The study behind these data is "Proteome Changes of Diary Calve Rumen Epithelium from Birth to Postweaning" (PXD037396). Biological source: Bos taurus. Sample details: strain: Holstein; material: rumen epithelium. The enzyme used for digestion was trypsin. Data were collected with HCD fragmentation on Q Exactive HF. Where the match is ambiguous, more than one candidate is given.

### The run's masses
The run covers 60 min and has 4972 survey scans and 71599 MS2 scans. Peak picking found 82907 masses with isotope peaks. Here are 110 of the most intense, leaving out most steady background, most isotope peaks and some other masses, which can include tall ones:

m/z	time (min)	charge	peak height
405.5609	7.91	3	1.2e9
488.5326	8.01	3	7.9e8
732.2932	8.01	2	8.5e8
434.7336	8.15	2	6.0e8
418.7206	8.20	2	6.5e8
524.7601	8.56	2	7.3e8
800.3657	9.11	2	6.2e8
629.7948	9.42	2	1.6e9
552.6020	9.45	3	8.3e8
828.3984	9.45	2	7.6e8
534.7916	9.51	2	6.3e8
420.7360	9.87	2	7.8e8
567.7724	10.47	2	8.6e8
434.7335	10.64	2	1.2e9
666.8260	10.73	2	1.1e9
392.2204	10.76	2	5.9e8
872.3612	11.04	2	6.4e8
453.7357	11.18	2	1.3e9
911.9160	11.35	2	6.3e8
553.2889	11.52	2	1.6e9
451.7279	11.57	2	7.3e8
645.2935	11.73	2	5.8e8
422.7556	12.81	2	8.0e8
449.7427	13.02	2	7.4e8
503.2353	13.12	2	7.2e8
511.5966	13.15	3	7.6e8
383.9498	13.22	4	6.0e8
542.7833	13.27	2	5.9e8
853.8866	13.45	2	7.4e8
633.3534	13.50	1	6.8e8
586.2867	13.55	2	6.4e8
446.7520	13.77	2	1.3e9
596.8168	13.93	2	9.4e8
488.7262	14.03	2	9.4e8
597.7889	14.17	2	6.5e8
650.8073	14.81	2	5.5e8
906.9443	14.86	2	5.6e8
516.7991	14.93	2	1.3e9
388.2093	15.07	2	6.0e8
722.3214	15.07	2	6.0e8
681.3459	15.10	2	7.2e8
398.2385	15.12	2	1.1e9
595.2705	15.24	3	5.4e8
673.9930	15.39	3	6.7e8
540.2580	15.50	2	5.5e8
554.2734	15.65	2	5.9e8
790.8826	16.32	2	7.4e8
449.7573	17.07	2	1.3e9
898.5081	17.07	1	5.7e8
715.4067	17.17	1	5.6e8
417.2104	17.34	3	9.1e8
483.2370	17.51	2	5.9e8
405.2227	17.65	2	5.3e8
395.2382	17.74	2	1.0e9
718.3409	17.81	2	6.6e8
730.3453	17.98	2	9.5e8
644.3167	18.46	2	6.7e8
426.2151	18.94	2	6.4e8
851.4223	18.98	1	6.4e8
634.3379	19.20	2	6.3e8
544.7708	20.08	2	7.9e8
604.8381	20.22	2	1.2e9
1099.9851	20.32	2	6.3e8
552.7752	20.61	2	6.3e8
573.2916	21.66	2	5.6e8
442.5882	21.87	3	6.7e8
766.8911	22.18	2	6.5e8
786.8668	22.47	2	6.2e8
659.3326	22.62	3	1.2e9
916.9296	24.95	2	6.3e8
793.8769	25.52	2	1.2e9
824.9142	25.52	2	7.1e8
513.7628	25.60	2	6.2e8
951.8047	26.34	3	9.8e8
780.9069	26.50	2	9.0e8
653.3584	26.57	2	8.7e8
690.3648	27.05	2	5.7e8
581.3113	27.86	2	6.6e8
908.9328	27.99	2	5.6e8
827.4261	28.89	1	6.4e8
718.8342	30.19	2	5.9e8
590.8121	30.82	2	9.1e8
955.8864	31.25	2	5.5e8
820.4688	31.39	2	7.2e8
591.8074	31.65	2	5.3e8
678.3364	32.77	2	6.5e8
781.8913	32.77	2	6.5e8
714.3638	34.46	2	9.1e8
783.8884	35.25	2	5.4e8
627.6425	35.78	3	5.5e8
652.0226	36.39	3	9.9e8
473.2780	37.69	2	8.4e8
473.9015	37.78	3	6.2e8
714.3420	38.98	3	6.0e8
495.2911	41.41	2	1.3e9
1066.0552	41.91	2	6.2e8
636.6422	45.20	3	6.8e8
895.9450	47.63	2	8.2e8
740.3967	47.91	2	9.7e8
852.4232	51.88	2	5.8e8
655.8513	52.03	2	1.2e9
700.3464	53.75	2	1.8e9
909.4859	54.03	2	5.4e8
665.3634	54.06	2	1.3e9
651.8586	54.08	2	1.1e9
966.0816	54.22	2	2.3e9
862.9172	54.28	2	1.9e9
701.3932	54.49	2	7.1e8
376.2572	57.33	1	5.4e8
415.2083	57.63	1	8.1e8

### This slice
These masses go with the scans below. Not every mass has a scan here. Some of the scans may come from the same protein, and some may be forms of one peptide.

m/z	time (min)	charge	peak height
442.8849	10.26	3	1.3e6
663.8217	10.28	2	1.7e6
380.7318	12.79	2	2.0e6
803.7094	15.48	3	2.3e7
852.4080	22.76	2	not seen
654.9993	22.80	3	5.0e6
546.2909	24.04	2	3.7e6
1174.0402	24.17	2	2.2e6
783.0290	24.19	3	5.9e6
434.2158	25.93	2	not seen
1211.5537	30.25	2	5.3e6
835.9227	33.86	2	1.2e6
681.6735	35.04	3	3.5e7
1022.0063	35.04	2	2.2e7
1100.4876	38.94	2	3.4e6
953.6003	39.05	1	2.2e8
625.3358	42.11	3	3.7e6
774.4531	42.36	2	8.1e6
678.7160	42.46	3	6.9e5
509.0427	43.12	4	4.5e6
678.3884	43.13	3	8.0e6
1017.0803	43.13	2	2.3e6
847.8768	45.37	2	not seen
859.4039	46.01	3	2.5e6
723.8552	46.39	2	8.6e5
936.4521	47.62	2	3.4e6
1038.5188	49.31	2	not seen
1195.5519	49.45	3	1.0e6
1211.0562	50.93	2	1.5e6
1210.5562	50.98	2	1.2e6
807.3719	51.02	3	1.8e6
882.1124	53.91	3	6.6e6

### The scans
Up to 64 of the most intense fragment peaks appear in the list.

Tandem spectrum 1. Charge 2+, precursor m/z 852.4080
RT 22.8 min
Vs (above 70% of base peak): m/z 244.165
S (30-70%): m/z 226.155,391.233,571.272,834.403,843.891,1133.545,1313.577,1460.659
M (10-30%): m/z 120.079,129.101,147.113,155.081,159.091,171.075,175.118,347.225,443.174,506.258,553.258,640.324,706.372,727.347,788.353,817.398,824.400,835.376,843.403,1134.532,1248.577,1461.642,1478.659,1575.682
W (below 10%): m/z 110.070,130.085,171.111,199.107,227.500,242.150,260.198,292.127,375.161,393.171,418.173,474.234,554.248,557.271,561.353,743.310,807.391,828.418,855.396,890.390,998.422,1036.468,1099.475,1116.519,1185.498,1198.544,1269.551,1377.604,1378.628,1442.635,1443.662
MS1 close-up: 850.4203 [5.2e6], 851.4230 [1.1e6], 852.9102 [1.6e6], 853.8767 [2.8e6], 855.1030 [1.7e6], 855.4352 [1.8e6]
Possible peptides:
1. KPTEDPTNDTVDFPK	99%
Source protein: Catenin delta 1 (CTNND1, A0ABI0NUK1)
Interpreted peaks: y1 at 147.113, y2 at 244.165, y3 at 391.233, y4 at 506.258, y6 at 706.372, y10 at 1133.545, y11 at 1248.577, y12 at 1377.604, y13 at 1478.659, y14^2 at 788.353, b2 at 226.155, b5 at 571.272, b10 at 1099.475, b11 at 1198.544, b12 at 1313.577, b13 at 1460.659, y1-18 at 129.101, y1-17 at 130.085, y10-17 at 1116.519, y13-17 at 1461.642, b5-18 at 553.258, b5-17 at 554.248, b13-18 at 1442.635, p-18^2 at 843.403, p-17^2 at 843.891, PT-28 internal at 171.111, PT internal at 199.107, PTED internal at 443.174, immonium F at 120.079

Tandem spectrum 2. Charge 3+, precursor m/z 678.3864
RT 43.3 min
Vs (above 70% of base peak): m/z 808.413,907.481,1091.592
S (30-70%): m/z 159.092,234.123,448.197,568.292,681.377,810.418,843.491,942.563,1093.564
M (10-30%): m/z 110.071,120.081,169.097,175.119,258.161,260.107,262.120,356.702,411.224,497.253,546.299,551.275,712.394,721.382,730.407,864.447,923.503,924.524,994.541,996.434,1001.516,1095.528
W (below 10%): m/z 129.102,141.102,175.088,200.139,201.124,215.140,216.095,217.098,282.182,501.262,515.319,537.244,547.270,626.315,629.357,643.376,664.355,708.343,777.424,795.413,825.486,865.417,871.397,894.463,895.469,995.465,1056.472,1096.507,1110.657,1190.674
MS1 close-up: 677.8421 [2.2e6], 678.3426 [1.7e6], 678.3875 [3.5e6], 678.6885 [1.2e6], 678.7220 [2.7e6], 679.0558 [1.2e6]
Possible peptides:
1. KISSVQSIVPALEIANAHR	99%
Source protein: 60 kDa heat shock protein, mitochondrial (HSPD1, P31081)
Interpreted peaks: y1 at 175.119, y4 at 497.253, y5 at 568.292, y6 at 681.377, y7 at 810.418, y8 at 923.503, y9 at 994.541, y10 at 1091.592, y10^2 at 546.299, b5 at 515.319, b5^2 at 258.161, b6 at 643.376, b7 at 730.407, b8 at 843.491, b9 at 942.563, b11 at 1110.657, y6-17 at 664.355, b7-18 at 712.394, b7-18^2 at 356.702, b8-18 at 825.486, PAL internal at 282.182, PALE internal at 411.224, immonium H at 110.071
Probably mixed in: NFWVSGLSSTTR [z=2] - b2 at 262.120, b3 at 448.197, y5 at 551.275, y7 at 721.382, y8 at 808.413, y9 at 907.481, y10 at 1093.564

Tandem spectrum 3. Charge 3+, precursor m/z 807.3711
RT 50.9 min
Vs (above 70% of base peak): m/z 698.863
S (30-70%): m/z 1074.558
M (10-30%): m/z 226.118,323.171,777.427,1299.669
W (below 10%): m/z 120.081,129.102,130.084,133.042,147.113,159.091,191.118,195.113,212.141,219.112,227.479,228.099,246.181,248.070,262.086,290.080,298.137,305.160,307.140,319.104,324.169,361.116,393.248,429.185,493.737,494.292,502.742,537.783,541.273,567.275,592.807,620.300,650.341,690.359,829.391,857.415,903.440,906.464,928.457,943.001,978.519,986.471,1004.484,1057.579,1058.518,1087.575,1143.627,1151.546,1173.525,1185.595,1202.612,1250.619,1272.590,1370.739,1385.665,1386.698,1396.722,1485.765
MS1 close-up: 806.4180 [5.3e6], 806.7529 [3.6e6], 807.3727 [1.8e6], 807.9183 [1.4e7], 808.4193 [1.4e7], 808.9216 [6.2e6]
Possible peptides:
1. C(cam)EAFGWNAVIVDGHSVEELC(cam)K	90%
Source protein: Transketolase (TKT, Q6B855)
Interpreted peaks: y1 at 147.113, y2 at 307.140, y10 at 1173.525, y11 at 1272.590, y12 at 1385.665, y16^2 at 928.457, b2 at 290.080, b3 at 361.116, y1-18 at 129.102, y1-17 at 130.084, a1 at 133.042, a2 at 262.086, immonium F at 120.081, immonium W at 159.091

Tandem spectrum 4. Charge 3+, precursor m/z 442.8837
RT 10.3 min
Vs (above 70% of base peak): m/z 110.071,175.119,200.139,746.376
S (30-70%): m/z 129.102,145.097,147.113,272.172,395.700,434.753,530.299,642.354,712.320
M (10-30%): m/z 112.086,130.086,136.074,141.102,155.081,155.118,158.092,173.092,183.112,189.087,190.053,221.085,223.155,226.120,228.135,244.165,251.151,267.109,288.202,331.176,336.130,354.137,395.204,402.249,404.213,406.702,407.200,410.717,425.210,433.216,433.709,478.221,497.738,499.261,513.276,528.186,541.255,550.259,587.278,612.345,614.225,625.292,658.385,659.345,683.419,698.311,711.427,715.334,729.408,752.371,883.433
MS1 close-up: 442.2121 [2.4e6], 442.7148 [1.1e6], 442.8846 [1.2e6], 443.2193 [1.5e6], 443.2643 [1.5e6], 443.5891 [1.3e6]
Possible peptides:
1. NLSEHSEQNLR	99%
Source protein: TMX4 protein (TMX4, A6H732)
Interpreted peaks: y1 at 175.119, y2 at 288.202, y3 at 402.249, y4 at 530.299, y5 at 659.345, y6 at 746.376, y7 at 883.433, y9^2 at 550.259, b2 at 228.135, y1-17 at 158.092, y4-17 at 513.276, y7-18^2 at 433.216, y7-17^2 at 433.709, y8-18^2 at 497.738, y9-18^2 at 541.255, a2 at 200.139, SEH-18 internal at 336.130, SEH internal at 354.137, immonium H at 110.071, immonium R-17 at 112.086

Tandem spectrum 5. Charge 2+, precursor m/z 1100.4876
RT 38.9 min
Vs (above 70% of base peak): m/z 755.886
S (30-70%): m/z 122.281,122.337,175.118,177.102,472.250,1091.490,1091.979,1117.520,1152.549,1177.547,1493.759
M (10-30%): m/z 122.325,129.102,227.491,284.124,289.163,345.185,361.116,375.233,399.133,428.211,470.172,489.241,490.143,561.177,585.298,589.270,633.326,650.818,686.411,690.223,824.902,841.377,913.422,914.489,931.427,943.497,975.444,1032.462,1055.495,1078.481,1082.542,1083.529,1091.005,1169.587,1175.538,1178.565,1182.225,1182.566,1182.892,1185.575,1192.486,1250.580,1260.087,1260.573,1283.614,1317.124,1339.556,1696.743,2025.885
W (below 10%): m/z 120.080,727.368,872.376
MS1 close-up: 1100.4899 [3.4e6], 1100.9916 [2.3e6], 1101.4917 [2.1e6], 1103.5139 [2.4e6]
Possible peptides:
1. C(pyrocam)SVC(cam)AEPIMPEPGREETVR	70%
2. none of these	30%
Source protein: Zyxin (ZYX, F6PUM3), if the peptide is right
Interpreted peaks: y1 at 175.118, y3 at 375.233, y5 at 633.326, y8 at 943.497, y10 at 1169.587, y10^2 at 585.298, y11^2 at 650.818, y13^2 at 755.886, b4 at 490.143, b5 at 561.177, b6 at 690.223, b18 at 2025.885, y9-17 at 1055.495, y10-17 at 1152.549, y11-17 at 1283.614, y13-17 at 1493.759, p-18^2 at 1091.490, p-17^2 at 1091.979, EPG internal at 284.124, C(cam)AE internal at 361.116

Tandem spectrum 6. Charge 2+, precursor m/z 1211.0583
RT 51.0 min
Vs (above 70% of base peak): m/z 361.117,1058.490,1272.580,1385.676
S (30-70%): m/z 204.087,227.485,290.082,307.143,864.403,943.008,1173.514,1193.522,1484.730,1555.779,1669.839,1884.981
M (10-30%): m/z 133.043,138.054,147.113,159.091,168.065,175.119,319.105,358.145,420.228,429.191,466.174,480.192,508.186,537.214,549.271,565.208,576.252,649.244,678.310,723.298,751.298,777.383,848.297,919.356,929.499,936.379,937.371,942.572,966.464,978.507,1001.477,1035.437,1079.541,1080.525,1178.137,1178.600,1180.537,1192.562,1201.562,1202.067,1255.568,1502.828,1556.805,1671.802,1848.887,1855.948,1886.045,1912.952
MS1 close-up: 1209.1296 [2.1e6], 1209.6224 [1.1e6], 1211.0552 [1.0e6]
Possible peptides:
1. C(cam)EAFGWNAVIVDGHSVEELC(cam)K selected as M+1	99%
Source protein: Transketolase (TKT, Q6B855)
Interpreted peaks: y1 at 147.113, y2 at 307.143, y3 at 420.228, y4 at 549.271, y5 at 678.310, y6 at 777.383, y7 at 864.403, y8 at 1001.477, y9 at 1058.490, y10 at 1173.514, y11 at 1272.580, y12 at 1385.676, y13 at 1484.730, y14 at 1555.779, y15 at 1669.839, y17 at 1912.952, b2 at 290.082, b3 at 361.117, b4 at 508.186, b5 at 565.208, b6 at 751.298, b8 at 936.379, b9 at 1035.437, y11-17 at 1255.568, b7-17 at 848.297, b8-17 at 919.356, a1 at 133.043, a4 at 480.192, a5 at 537.214, a6 at 723.298, p-18^2 at 1201.562, GWNA internal at 429.191, immonium W at 159.091, p-18^2 M+1 at 1202.067

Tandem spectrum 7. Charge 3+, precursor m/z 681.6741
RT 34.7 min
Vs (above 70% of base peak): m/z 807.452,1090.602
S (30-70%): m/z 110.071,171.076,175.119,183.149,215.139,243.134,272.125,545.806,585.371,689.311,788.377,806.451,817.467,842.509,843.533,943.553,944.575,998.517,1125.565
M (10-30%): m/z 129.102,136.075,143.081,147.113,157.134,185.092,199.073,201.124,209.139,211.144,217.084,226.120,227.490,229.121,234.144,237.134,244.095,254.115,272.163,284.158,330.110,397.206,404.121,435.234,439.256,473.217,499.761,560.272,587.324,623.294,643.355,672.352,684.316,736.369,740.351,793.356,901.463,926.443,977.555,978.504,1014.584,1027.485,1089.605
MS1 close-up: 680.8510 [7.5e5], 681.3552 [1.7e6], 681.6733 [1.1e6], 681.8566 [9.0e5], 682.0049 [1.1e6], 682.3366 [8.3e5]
Possible peptides:
1. LEAYHTQTTPLVEYYSK	99%
Source protein: Adenylate kinase 2, mitochondrial (AK2, P08166)
Interpreted peaks: y1 at 147.113, y2 at 234.144, y3 at 397.206, y4 at 560.272, y5 at 689.311, y6 at 788.377, y7 at 901.463, y8 at 998.517, y8^2 at 499.761, b2 at 243.134, y1-18 at 129.102, y4-17^2 at 272.125, b8-18 at 926.443, b9-18 at 1027.485, a2 at 215.139, PLVE internal at 439.256, immonium H at 110.071, immonium Y at 136.075

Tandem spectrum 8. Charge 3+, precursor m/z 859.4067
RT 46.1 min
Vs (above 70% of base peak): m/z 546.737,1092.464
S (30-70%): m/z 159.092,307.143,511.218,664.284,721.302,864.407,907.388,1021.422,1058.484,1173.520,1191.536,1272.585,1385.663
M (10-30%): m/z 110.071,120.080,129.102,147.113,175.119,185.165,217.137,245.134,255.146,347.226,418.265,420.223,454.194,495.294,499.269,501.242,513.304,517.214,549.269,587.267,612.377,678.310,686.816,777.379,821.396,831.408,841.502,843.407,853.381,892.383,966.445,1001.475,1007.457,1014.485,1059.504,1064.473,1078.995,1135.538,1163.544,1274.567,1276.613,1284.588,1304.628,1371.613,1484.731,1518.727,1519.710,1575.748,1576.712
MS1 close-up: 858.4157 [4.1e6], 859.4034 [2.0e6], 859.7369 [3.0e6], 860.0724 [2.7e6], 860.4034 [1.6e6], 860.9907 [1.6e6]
Relative to scan 3, this peptide measures about 156.11 Da heavier. Recurring here: that scan's y1, y2, y10, y11 and y12. Shifted by that mass: that scan's b3 to 517.214 (b4 here).
Possible peptides:
1. RC(cam)EAFGWNAVIVDGHSVEELC(cam)K	99%
Source protein: Transketolase (TKT, Q6B855)
Interpreted peaks: y1 at 147.113, y2 at 307.143, y3 at 420.223, y4 at 549.269, y5 at 678.310, y6 at 777.379, y7 at 864.407, y8 at 1001.475, y8^2 at 501.242, y9 at 1058.484, y10 at 1173.520, y10^2 at 587.267, y11 at 1272.585, y12 at 1385.663, y13 at 1484.731, b4 at 517.214, b5 at 664.284, b6 at 721.302, b7 at 907.388, b7^2 at 454.194, b8 at 1021.422, b8^2 at 511.218, b9 at 1092.464, b9^2 at 546.737, b10 at 1191.536, b11 at 1304.628, b13 at 1518.727, b14 at 1575.748, b18^2 at 1014.485, b19^2 at 1078.995, b20^2 at 1135.538, y1-18 at 129.102, a9 at 1064.473, a10 at 1163.544, immonium H at 110.071, immonium F at 120.080, immonium W at 159.092

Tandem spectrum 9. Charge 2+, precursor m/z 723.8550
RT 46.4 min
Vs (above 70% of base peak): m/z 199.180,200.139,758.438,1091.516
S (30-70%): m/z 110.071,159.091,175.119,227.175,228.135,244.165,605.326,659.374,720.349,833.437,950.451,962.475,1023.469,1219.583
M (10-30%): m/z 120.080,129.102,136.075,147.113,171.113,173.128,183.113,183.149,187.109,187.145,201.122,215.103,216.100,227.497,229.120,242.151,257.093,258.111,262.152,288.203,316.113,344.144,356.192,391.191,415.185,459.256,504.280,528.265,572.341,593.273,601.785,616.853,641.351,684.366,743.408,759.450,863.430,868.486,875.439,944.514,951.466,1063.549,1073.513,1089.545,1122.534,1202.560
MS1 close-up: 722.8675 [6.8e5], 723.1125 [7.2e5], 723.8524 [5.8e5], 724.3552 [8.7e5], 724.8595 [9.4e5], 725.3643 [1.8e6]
Possible peptides:
1. NLQEEIDTLESR	75%
2. none of these	25%
Interpreted peaks: y1 at 175.119, y2 at 262.152, y3 at 391.191, y4 at 504.280, y5 at 605.326, y6 at 720.349, y7 at 833.437, y8 at 962.475, y9 at 1091.516, y10 at 1219.583, b2 at 228.135, b3 at 356.192, y9-18 at 1073.513, y10-17 at 1202.560, y10-17^2 at 601.785, a2 at 200.139

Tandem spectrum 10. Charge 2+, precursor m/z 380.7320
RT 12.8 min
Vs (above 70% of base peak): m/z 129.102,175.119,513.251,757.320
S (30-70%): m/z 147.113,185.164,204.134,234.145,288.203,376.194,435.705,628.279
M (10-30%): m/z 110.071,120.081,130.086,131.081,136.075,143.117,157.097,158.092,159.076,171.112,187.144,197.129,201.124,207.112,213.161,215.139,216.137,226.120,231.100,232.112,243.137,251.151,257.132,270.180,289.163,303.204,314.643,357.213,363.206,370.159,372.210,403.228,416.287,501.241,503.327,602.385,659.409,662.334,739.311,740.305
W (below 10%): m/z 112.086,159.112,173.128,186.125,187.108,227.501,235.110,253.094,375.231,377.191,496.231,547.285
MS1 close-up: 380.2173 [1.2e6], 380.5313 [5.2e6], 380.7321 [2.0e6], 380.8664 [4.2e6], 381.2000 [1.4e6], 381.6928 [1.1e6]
Possible peptides:
1. TGSVLVGK	99%
Source protein: 26S proteasome non-ATPase regulatory subunit 1 (PSMD1, A0AAA9TQK0)
Interpreted peaks: y1 at 147.113, y2 at 204.134, y3 at 303.204, y4 at 416.287, y6 at 602.385, y7 at 659.409, b2 at 159.076, y1-18 at 129.102, y1-17 at 130.086, y2-18 at 186.125, y2-17 at 187.108, a2 at 131.081
Probably mixed in: LGVIEDHSNR [z=3] - b2 at 171.112, y1 at 175.119, b3 at 270.180, y2 at 289.163, y3 at 376.194, y4 at 513.251, y5 at 628.279, y6 at 757.320

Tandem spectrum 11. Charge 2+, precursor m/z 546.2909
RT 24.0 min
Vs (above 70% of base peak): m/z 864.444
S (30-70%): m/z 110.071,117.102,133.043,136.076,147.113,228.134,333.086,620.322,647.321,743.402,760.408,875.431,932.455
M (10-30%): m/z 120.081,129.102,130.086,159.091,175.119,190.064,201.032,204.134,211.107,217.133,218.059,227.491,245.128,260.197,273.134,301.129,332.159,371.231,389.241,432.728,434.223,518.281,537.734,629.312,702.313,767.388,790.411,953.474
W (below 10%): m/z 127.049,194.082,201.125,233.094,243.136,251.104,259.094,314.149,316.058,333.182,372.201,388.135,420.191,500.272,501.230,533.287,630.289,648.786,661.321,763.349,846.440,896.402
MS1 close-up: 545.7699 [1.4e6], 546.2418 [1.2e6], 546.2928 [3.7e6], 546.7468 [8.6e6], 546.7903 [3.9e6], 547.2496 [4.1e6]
Possible peptides:
1. VQPFSVTEGK	99%
Source protein: Lysosome-associated membrane glycoprotein 2 (LAMP2, F6RXB9)
Interpreted peaks: y1 at 147.113, y2 at 204.134, y3 at 333.182, y4 at 434.223, y5 at 533.287, y6 at 620.322, y7 at 767.388, y8 at 864.444, y8^2 at 432.728, b2 at 228.134, y1-18 at 129.102, y1-17 at 130.086, y8-18 at 846.440, b2-17 at 211.107, PFS-18 internal at 314.149, PFS internal at 332.159, PFSVTE internal at 661.321, immonium F at 120.081
Probably mixed in: C(cam)GDLEEELK [z=2] - b2 at 218.059, y2 at 260.197, b3 at 333.086, y3 at 389.241, y4 at 518.281, y5 at 647.321, y6 at 760.408, y7 at 875.431, y8 at 932.455

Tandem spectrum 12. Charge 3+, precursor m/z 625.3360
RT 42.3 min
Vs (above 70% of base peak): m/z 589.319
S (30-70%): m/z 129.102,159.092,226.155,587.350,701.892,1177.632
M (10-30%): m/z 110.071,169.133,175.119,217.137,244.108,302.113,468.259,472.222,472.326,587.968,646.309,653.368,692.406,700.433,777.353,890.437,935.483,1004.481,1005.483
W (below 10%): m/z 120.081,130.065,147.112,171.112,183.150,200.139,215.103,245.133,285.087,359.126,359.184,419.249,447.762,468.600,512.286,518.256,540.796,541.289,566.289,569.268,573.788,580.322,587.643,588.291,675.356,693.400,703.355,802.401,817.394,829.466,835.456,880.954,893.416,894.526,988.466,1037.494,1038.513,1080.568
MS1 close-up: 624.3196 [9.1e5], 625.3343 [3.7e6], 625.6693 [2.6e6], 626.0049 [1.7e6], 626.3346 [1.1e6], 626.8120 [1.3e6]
Possible peptides:
1. LGWDPKPGEGHLDALLR	99%
Source protein: Aminopeptidase (NPEPPS, E1BP91)
Interpreted peaks: y1 at 175.119, y4 at 472.326, y5 at 587.350, y6 at 700.433, y7^2 at 419.249, y8 at 894.526, y8^2 at 447.762, y9^2 at 512.286, y10 at 1080.568, y10^2 at 540.796, y11 at 1177.632, y11^2 at 589.319, y12^2 at 653.368, y13^2 at 701.892, y16^2 at 880.954, y16^3 at 587.643, b2 at 171.112, b4 at 472.222, b5 at 569.268, b10 at 1037.494, y11-18^2 at 580.322, PK internal at 226.155, GW internal at 244.108, WD internal at 302.113, PKPGEG internal at 566.289, immonium H at 110.071, immonium W at 159.092

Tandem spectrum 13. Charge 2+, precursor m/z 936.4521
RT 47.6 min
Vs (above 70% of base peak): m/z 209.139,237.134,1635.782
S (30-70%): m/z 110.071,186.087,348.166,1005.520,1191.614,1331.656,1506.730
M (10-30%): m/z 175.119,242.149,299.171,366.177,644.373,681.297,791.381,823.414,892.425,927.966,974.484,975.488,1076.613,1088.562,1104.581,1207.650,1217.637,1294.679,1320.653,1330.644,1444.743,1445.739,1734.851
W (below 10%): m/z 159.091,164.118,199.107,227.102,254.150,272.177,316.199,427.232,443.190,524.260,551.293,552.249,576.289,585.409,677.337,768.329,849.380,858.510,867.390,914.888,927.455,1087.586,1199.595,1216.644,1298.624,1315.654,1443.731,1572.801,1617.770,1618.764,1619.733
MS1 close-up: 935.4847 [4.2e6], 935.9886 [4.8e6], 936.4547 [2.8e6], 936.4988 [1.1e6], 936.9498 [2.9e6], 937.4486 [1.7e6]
Possible peptides:
1. HVEWESVLTNTAGC(cam)LR	99%
Source protein: Catenin delta 1 (CTNND1, A0ABI0NUK1)
Interpreted peaks: y1 at 175.119, y5 at 576.289, y6 at 677.337, y7 at 791.381, y8 at 892.425, y9 at 1005.520, y10 at 1104.581, y11 at 1191.614, y12 at 1320.653, y13 at 1506.730, y14 at 1635.782, y15 at 1734.851, b2 at 237.134, b3 at 366.177, b4 at 552.249, b5 at 681.297, b6 at 768.329, b7 at 867.390, y14-18 at 1617.770, y14-17 at 1618.764, b3-18 at 348.166, b7-18 at 849.380, a2 at 209.139, a4 at 524.260, p-18^2 at 927.455, immonium H at 110.071, immonium W at 159.091

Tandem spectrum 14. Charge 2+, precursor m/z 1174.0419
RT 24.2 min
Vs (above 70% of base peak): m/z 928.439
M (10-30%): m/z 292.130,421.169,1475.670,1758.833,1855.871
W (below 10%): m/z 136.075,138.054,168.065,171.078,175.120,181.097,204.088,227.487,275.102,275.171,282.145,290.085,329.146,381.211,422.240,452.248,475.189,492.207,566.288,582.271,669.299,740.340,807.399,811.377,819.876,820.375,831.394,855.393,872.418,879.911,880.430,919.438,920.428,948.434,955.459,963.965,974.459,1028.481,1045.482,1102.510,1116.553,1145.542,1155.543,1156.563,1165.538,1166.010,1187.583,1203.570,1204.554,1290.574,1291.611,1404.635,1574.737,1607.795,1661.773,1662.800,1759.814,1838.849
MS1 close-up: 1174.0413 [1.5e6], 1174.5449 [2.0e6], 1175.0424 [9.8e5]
Possible peptides:
1. YQEAPPSVANSTGPHAASC(cam)FGAK	99%
Source protein: Catenin delta 1 (CTNND1, A0ABI0NUK1)
Interpreted peaks: y3 at 275.171, y4 at 422.240, y5 at 582.271, y6 at 669.299, y7 at 740.340, y8 at 811.377, y9 at 948.434, y10 at 1045.482, y11 at 1102.510, y12 at 1203.570, y13 at 1290.574, y14 at 1404.635, y15 at 1475.670, y16 at 1574.737, y17 at 1661.773, y17^2 at 831.394, y18 at 1758.833, y18^2 at 879.911, y19 at 1855.871, y19^2 at 928.439, y20^2 at 963.965, y21^2 at 1028.481, b2 at 292.130, b3 at 421.169, b4 at 492.207, b8 at 872.418, y19-17 at 1838.849, y19-18^2 at 919.438, y20-17^2 at 955.459, b2-17 at 275.102, b4-17 at 475.189, b8-17 at 855.393, p-17^2 at 1165.538, PPS internal at 282.145, QEA internal at 329.146, PPSV internal at 381.211, PPSVA internal at 452.248, immonium Y at 136.075

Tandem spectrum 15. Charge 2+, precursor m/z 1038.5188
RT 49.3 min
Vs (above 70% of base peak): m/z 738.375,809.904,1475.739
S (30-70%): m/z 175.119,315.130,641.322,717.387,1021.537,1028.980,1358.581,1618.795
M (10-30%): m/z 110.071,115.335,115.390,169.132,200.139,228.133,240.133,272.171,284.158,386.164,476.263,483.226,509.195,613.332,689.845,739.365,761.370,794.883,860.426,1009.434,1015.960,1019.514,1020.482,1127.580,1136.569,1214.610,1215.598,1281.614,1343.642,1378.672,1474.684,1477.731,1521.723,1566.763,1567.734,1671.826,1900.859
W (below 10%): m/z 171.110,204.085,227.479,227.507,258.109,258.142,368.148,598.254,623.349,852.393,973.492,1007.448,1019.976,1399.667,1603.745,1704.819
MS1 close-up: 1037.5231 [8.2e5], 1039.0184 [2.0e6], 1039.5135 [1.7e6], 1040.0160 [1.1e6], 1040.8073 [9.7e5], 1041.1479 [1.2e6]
Possible peptides:
1. NLETPPC(cam)KN(deam)GFLLDGFPR	98%
Source protein: Adenylate kinase 2, mitochondrial (AK2, P08166)
Interpreted peaks: y1 at 175.119, y2 at 272.171, y4 at 476.263, y9 at 1021.537, y10 at 1136.569, y13^2 at 761.370, y14 at 1618.795, y14^2 at 809.904, y15^2 at 860.426, b2 at 228.133, a2 at 200.139

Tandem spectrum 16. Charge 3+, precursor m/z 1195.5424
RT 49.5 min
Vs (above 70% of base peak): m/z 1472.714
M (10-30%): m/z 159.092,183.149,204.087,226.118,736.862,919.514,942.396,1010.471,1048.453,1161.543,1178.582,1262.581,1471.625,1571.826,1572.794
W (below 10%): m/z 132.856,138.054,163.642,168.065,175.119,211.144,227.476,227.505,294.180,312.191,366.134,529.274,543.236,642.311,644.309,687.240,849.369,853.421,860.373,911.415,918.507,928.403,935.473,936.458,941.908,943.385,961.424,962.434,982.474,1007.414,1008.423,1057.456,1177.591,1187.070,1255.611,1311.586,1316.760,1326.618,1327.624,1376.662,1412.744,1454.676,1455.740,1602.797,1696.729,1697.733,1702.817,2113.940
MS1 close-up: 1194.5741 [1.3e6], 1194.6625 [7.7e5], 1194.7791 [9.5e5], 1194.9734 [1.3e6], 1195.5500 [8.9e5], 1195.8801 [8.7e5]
Possible peptides:
1. KFC(cam)ASGPYVGEDC(cam)PQWMVPITISTSEDSSHAK	90%
Source protein: Aminopeptidase (NPEPPS, E1BP91)
Interpreted peaks: y5 at 529.274, y6 at 644.309, y8 at 860.373, y9 at 961.424, y10 at 1048.453, y11 at 1161.543, y12 at 1262.581, y14 at 1472.714, y14^2 at 736.862, y16 at 1702.817, b8 at 911.415, b9 at 1010.471, b12 at 1311.586, b13 at 1471.625, b15 at 1696.729, b16^2 at 941.908, b17^2 at 1007.414, y17-17^2 at 936.458, PI-28 internal at 183.149, PI internal at 211.144, PQ internal at 226.118, PIT-18 internal at 294.180, PIT internal at 312.191, PQWM internal at 543.236, PQWMV internal at 642.311, immonium W at 159.092, y9 M+1 at 962.434, b15 M+1 at 1697.733

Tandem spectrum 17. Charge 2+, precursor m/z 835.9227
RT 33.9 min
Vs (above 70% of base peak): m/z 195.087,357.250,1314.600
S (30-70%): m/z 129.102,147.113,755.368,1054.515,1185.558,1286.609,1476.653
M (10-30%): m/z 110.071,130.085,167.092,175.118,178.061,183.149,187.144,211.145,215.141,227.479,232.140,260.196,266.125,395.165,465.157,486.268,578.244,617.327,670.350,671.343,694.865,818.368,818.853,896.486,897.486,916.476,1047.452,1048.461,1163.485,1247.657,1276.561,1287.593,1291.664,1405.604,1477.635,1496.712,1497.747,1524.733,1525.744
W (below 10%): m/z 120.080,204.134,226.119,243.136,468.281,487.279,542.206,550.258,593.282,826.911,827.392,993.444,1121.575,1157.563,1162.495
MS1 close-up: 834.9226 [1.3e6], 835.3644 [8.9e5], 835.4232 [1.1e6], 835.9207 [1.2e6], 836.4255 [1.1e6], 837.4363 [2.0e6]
Possible peptides:
1. TLDRPGDLGEMEPLK	99%
Source protein: Catenin delta 1 (CTNND1, A0ABI0NUK1)
Interpreted peaks: y1 at 147.113, y2 at 260.196, y3 at 357.250, y5 at 617.327, y8 at 916.476, y12^2 at 671.343, b2 at 215.141, b4 at 486.268, b7 at 755.368, b10 at 1054.515, b11 at 1185.558, b11^2 at 593.282, b12 at 1314.600, b14 at 1524.733, y1-18 at 129.102, y1-17 at 130.085, y4-18 at 468.281, a2 at 187.144, a11 at 1157.563, a12 at 1286.609, p-18^2 at 826.911, b14 M+1 at 1525.744

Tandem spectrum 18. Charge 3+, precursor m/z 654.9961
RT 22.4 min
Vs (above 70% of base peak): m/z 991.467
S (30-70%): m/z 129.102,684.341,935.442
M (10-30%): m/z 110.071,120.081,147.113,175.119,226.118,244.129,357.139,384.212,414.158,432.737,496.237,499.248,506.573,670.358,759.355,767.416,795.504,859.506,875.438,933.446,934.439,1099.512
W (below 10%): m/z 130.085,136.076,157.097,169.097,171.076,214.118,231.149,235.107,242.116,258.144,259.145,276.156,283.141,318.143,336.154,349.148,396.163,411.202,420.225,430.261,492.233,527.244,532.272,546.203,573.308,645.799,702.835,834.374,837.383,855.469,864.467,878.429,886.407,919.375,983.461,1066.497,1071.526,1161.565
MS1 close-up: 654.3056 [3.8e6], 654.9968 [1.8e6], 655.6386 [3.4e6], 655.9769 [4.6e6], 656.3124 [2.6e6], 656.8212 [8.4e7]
Possible peptides:
1. VNPFRPGDSEPPPAAGAQR	90%
Source protein: Zyxin (ZYX, F6PUM3)
Interpreted peaks: y1 at 175.119, y6 at 573.308, y7 at 670.358, y8 at 767.416, y8^2 at 384.212, y9 at 864.467, y9^2 at 432.737, y17^2 at 875.438, b2 at 214.118, b10 at 1099.512, a10 at 1071.526, immonium F at 120.081

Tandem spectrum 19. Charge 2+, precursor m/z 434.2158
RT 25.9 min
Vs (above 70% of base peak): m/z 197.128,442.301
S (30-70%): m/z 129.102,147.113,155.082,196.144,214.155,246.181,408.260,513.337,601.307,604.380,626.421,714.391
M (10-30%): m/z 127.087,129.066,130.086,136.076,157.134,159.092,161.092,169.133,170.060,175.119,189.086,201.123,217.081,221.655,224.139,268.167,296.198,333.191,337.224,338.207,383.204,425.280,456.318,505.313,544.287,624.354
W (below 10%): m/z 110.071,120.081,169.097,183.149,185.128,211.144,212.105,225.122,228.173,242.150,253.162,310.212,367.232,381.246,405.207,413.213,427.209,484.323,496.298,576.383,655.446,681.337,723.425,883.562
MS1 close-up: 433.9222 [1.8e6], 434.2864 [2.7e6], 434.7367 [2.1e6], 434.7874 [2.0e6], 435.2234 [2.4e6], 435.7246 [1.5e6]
Possible peptides: not identified

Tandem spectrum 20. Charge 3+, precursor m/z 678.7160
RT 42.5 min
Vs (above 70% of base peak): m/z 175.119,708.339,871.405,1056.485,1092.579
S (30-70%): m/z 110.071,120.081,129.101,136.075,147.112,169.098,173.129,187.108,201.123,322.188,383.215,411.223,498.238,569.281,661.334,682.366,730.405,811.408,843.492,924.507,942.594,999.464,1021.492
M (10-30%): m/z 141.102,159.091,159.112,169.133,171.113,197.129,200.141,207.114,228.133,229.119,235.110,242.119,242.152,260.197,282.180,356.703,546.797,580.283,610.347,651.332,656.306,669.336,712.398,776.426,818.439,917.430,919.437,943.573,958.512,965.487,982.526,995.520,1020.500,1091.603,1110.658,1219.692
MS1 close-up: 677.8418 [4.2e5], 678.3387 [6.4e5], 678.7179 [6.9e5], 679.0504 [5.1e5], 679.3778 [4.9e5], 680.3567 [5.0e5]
Relative to scan 2, this peptide measures about 0.99 Da heavier. The peaks in common include that scan's b7, b8, b11 and y1. Shifted by that mass: that scan's y4 to 498.238, y5 to 569.281, y6 to 682.366, y7 to 811.408, y8 to 924.507.
Possible peptides:
1. KISSVQSIVPALEIAN(deam)AHR	99%
Source protein: 60 kDa heat shock protein, mitochondrial (HSPD1, P31081)
Interpreted peaks: y1 at 175.119, y3 at 383.215, y4 at 498.238, y5 at 569.281, y6 at 682.366, y7 at 811.408, y8 at 924.507, y9 at 995.520, y10 at 1092.579, y10^2 at 546.797, b6^2 at 322.188, b7 at 730.405, b8 at 843.492, b11 at 1110.658, b7-18 at 712.398, b7-18^2 at 356.703, PAL internal at 282.180, PALE internal at 411.223, immonium H at 110.071

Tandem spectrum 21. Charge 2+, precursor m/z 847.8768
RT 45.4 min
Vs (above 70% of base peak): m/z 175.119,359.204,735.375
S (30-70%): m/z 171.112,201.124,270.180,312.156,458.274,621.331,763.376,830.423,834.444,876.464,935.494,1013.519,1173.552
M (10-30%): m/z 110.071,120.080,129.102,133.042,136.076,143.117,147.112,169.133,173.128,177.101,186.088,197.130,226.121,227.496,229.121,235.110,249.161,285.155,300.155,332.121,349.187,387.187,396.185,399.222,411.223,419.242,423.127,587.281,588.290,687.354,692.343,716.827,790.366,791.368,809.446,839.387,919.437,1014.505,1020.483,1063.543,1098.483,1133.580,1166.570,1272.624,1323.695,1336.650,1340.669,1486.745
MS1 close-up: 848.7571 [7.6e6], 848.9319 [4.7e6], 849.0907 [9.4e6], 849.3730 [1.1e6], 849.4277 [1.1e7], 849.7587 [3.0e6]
Possible peptides:
1. N(deam)FC(cam)VC(cam)HLATGDMLR	98%
Source protein: Adenylate kinase 2, mitochondrial (AK2, P08166)
Interpreted peaks: y1 at 175.119, y3 at 419.242, y6 at 692.343, y7 at 763.376, y8 at 876.464, y9 at 1013.519, y10 at 1173.552, y10^2 at 587.281, y11 at 1272.624, y12^2 at 716.827, y13^2 at 790.366, b3 at 423.127, a2 at 235.110, immonium H at 110.071, immonium F at 120.080, immonium C(cam) at 133.042

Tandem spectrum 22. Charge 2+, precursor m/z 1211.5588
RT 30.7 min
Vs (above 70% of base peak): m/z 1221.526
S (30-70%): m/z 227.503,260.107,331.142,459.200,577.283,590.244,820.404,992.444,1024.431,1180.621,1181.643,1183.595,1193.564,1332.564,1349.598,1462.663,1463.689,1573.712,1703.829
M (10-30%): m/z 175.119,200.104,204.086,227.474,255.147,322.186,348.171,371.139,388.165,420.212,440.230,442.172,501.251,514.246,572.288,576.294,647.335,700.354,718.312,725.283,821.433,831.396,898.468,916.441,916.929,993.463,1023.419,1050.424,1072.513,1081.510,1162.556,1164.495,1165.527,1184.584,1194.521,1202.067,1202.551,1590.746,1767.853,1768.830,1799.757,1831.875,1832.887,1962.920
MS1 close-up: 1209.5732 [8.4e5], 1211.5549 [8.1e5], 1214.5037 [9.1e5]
Possible peptides:
1. MQAQMQLQLQGGDGDSGVHGQHV selected as M+1	99%
Source protein: Septin-2 (SEPTIN2, Q2NKY7)
Interpreted peaks: y2 at 255.147, y4 at 440.230, y5 at 577.283, y8 at 820.404, y10 at 992.444, y12 at 1164.495, y13 at 1221.526, y14 at 1349.598, y15 at 1462.663, y16 at 1590.746, y17 at 1703.829, y18 at 1831.875, y18^2 at 916.441, y19 at 1962.920, y21^2 at 1081.510, b2 at 260.107, b3 at 331.142, b4 at 459.200, b5 at 590.244, b6 at 718.312, b7 at 831.396, b9 at 1072.513, y14-17 at 1332.564, y16-17 at 1573.712, b4-17 at 442.172, p-18^2 at 1202.067, p-17^2 at 1202.551, QA internal at 200.104, QMQ internal at 388.165, QMQL internal at 501.251, y18 M+1 at 1832.887

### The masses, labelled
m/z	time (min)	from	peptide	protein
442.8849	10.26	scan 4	NLSEHSEQNLR	TMX4
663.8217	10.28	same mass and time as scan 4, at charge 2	NLSEHSEQNLR	TMX4
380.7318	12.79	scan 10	TGSVLVGK	PSMD1
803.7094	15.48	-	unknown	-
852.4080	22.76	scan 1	KPTEDPTNDTVDFPK	CTNND1
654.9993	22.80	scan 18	VNPFRPGDSEPPPAAGAQR	ZYX
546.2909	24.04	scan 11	VQPFSVTEGK	LAMP2
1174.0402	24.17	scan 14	YQEAPPSVANSTGPHAASC(cam)FGAK	CTNND1
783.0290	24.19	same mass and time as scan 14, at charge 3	YQEAPPSVANSTGPHAASC(cam)FGAK	CTNND1
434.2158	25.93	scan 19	unknown	-
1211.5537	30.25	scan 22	MQAQMQLQLQGGDGDSGVHGQHV selected as M+1	SEPTIN2
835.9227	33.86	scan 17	TLDRPGDLGEMEPLK	CTNND1
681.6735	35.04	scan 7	LEAYHTQTTPLVEYYSK	AK2
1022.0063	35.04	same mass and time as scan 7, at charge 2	LEAYHTQTTPLVEYYSK	AK2
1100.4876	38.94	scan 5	C(pyrocam)SVC(cam)AEPIMPEPGREETVR (uncertain)	ZYX, if the peptide is right
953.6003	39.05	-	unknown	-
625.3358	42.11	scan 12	LGWDPKPGEGHLDALLR	NPEPPS
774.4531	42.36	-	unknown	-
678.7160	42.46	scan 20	KISSVQSIVPALEIAN(deam)AHR	HSPD1
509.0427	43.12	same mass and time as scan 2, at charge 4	KISSVQSIVPALEIANAHR	HSPD1
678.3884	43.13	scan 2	KISSVQSIVPALEIANAHR	HSPD1
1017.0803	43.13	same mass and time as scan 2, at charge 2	KISSVQSIVPALEIANAHR	HSPD1
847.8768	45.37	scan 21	N(deam)FC(cam)VC(cam)HLATGDMLR	AK2
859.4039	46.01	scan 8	RC(cam)EAFGWNAVIVDGHSVEELC(cam)K	TKT
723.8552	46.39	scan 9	NLQEEIDTLESR (uncertain)	-
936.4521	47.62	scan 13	HVEWESVLTNTAGC(cam)LR	CTNND1
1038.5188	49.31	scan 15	NLETPPC(cam)KN(deam)GFLLDGFPR	AK2
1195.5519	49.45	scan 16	KFC(cam)ASGPYVGEDC(cam)PQWMVPITISTSEDSSHAK	NPEPPS
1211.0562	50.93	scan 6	C(cam)EAFGWNAVIVDGHSVEELC(cam)K selected as M+1	TKT
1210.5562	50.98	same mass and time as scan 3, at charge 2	C(cam)EAFGWNAVIVDGHSVEELC(cam)K	TKT
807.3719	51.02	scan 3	C(cam)EAFGWNAVIVDGHSVEELC(cam)K	TKT
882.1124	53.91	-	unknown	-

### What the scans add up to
- Scans 1, 13, 14 and 17: 4 peptides of Catenin delta 1 (CTNND1, A0ABI0NUK1). These scans cover residues 520-535, 600-622, 628-642 and 910-924 of its 983 residues.
- Scans 3, 6 and 8: 2 peptides of Transketolase (TKT, Q6B855). These scans cover residues 205-226 of its 623 residues.
- Scans 7, 15 and 21: 3 peptides of Adenylate kinase 2, mitochondrial (AK2, P08166). These scans cover residues 40-53, 88-105 and 189-205 of its 241 residues.
- Scans 12 and 16: 2 peptides of Aminopeptidase (NPEPPS, E1BP91). These scans cover residues 527-558 and 692-708 of its 921 residues.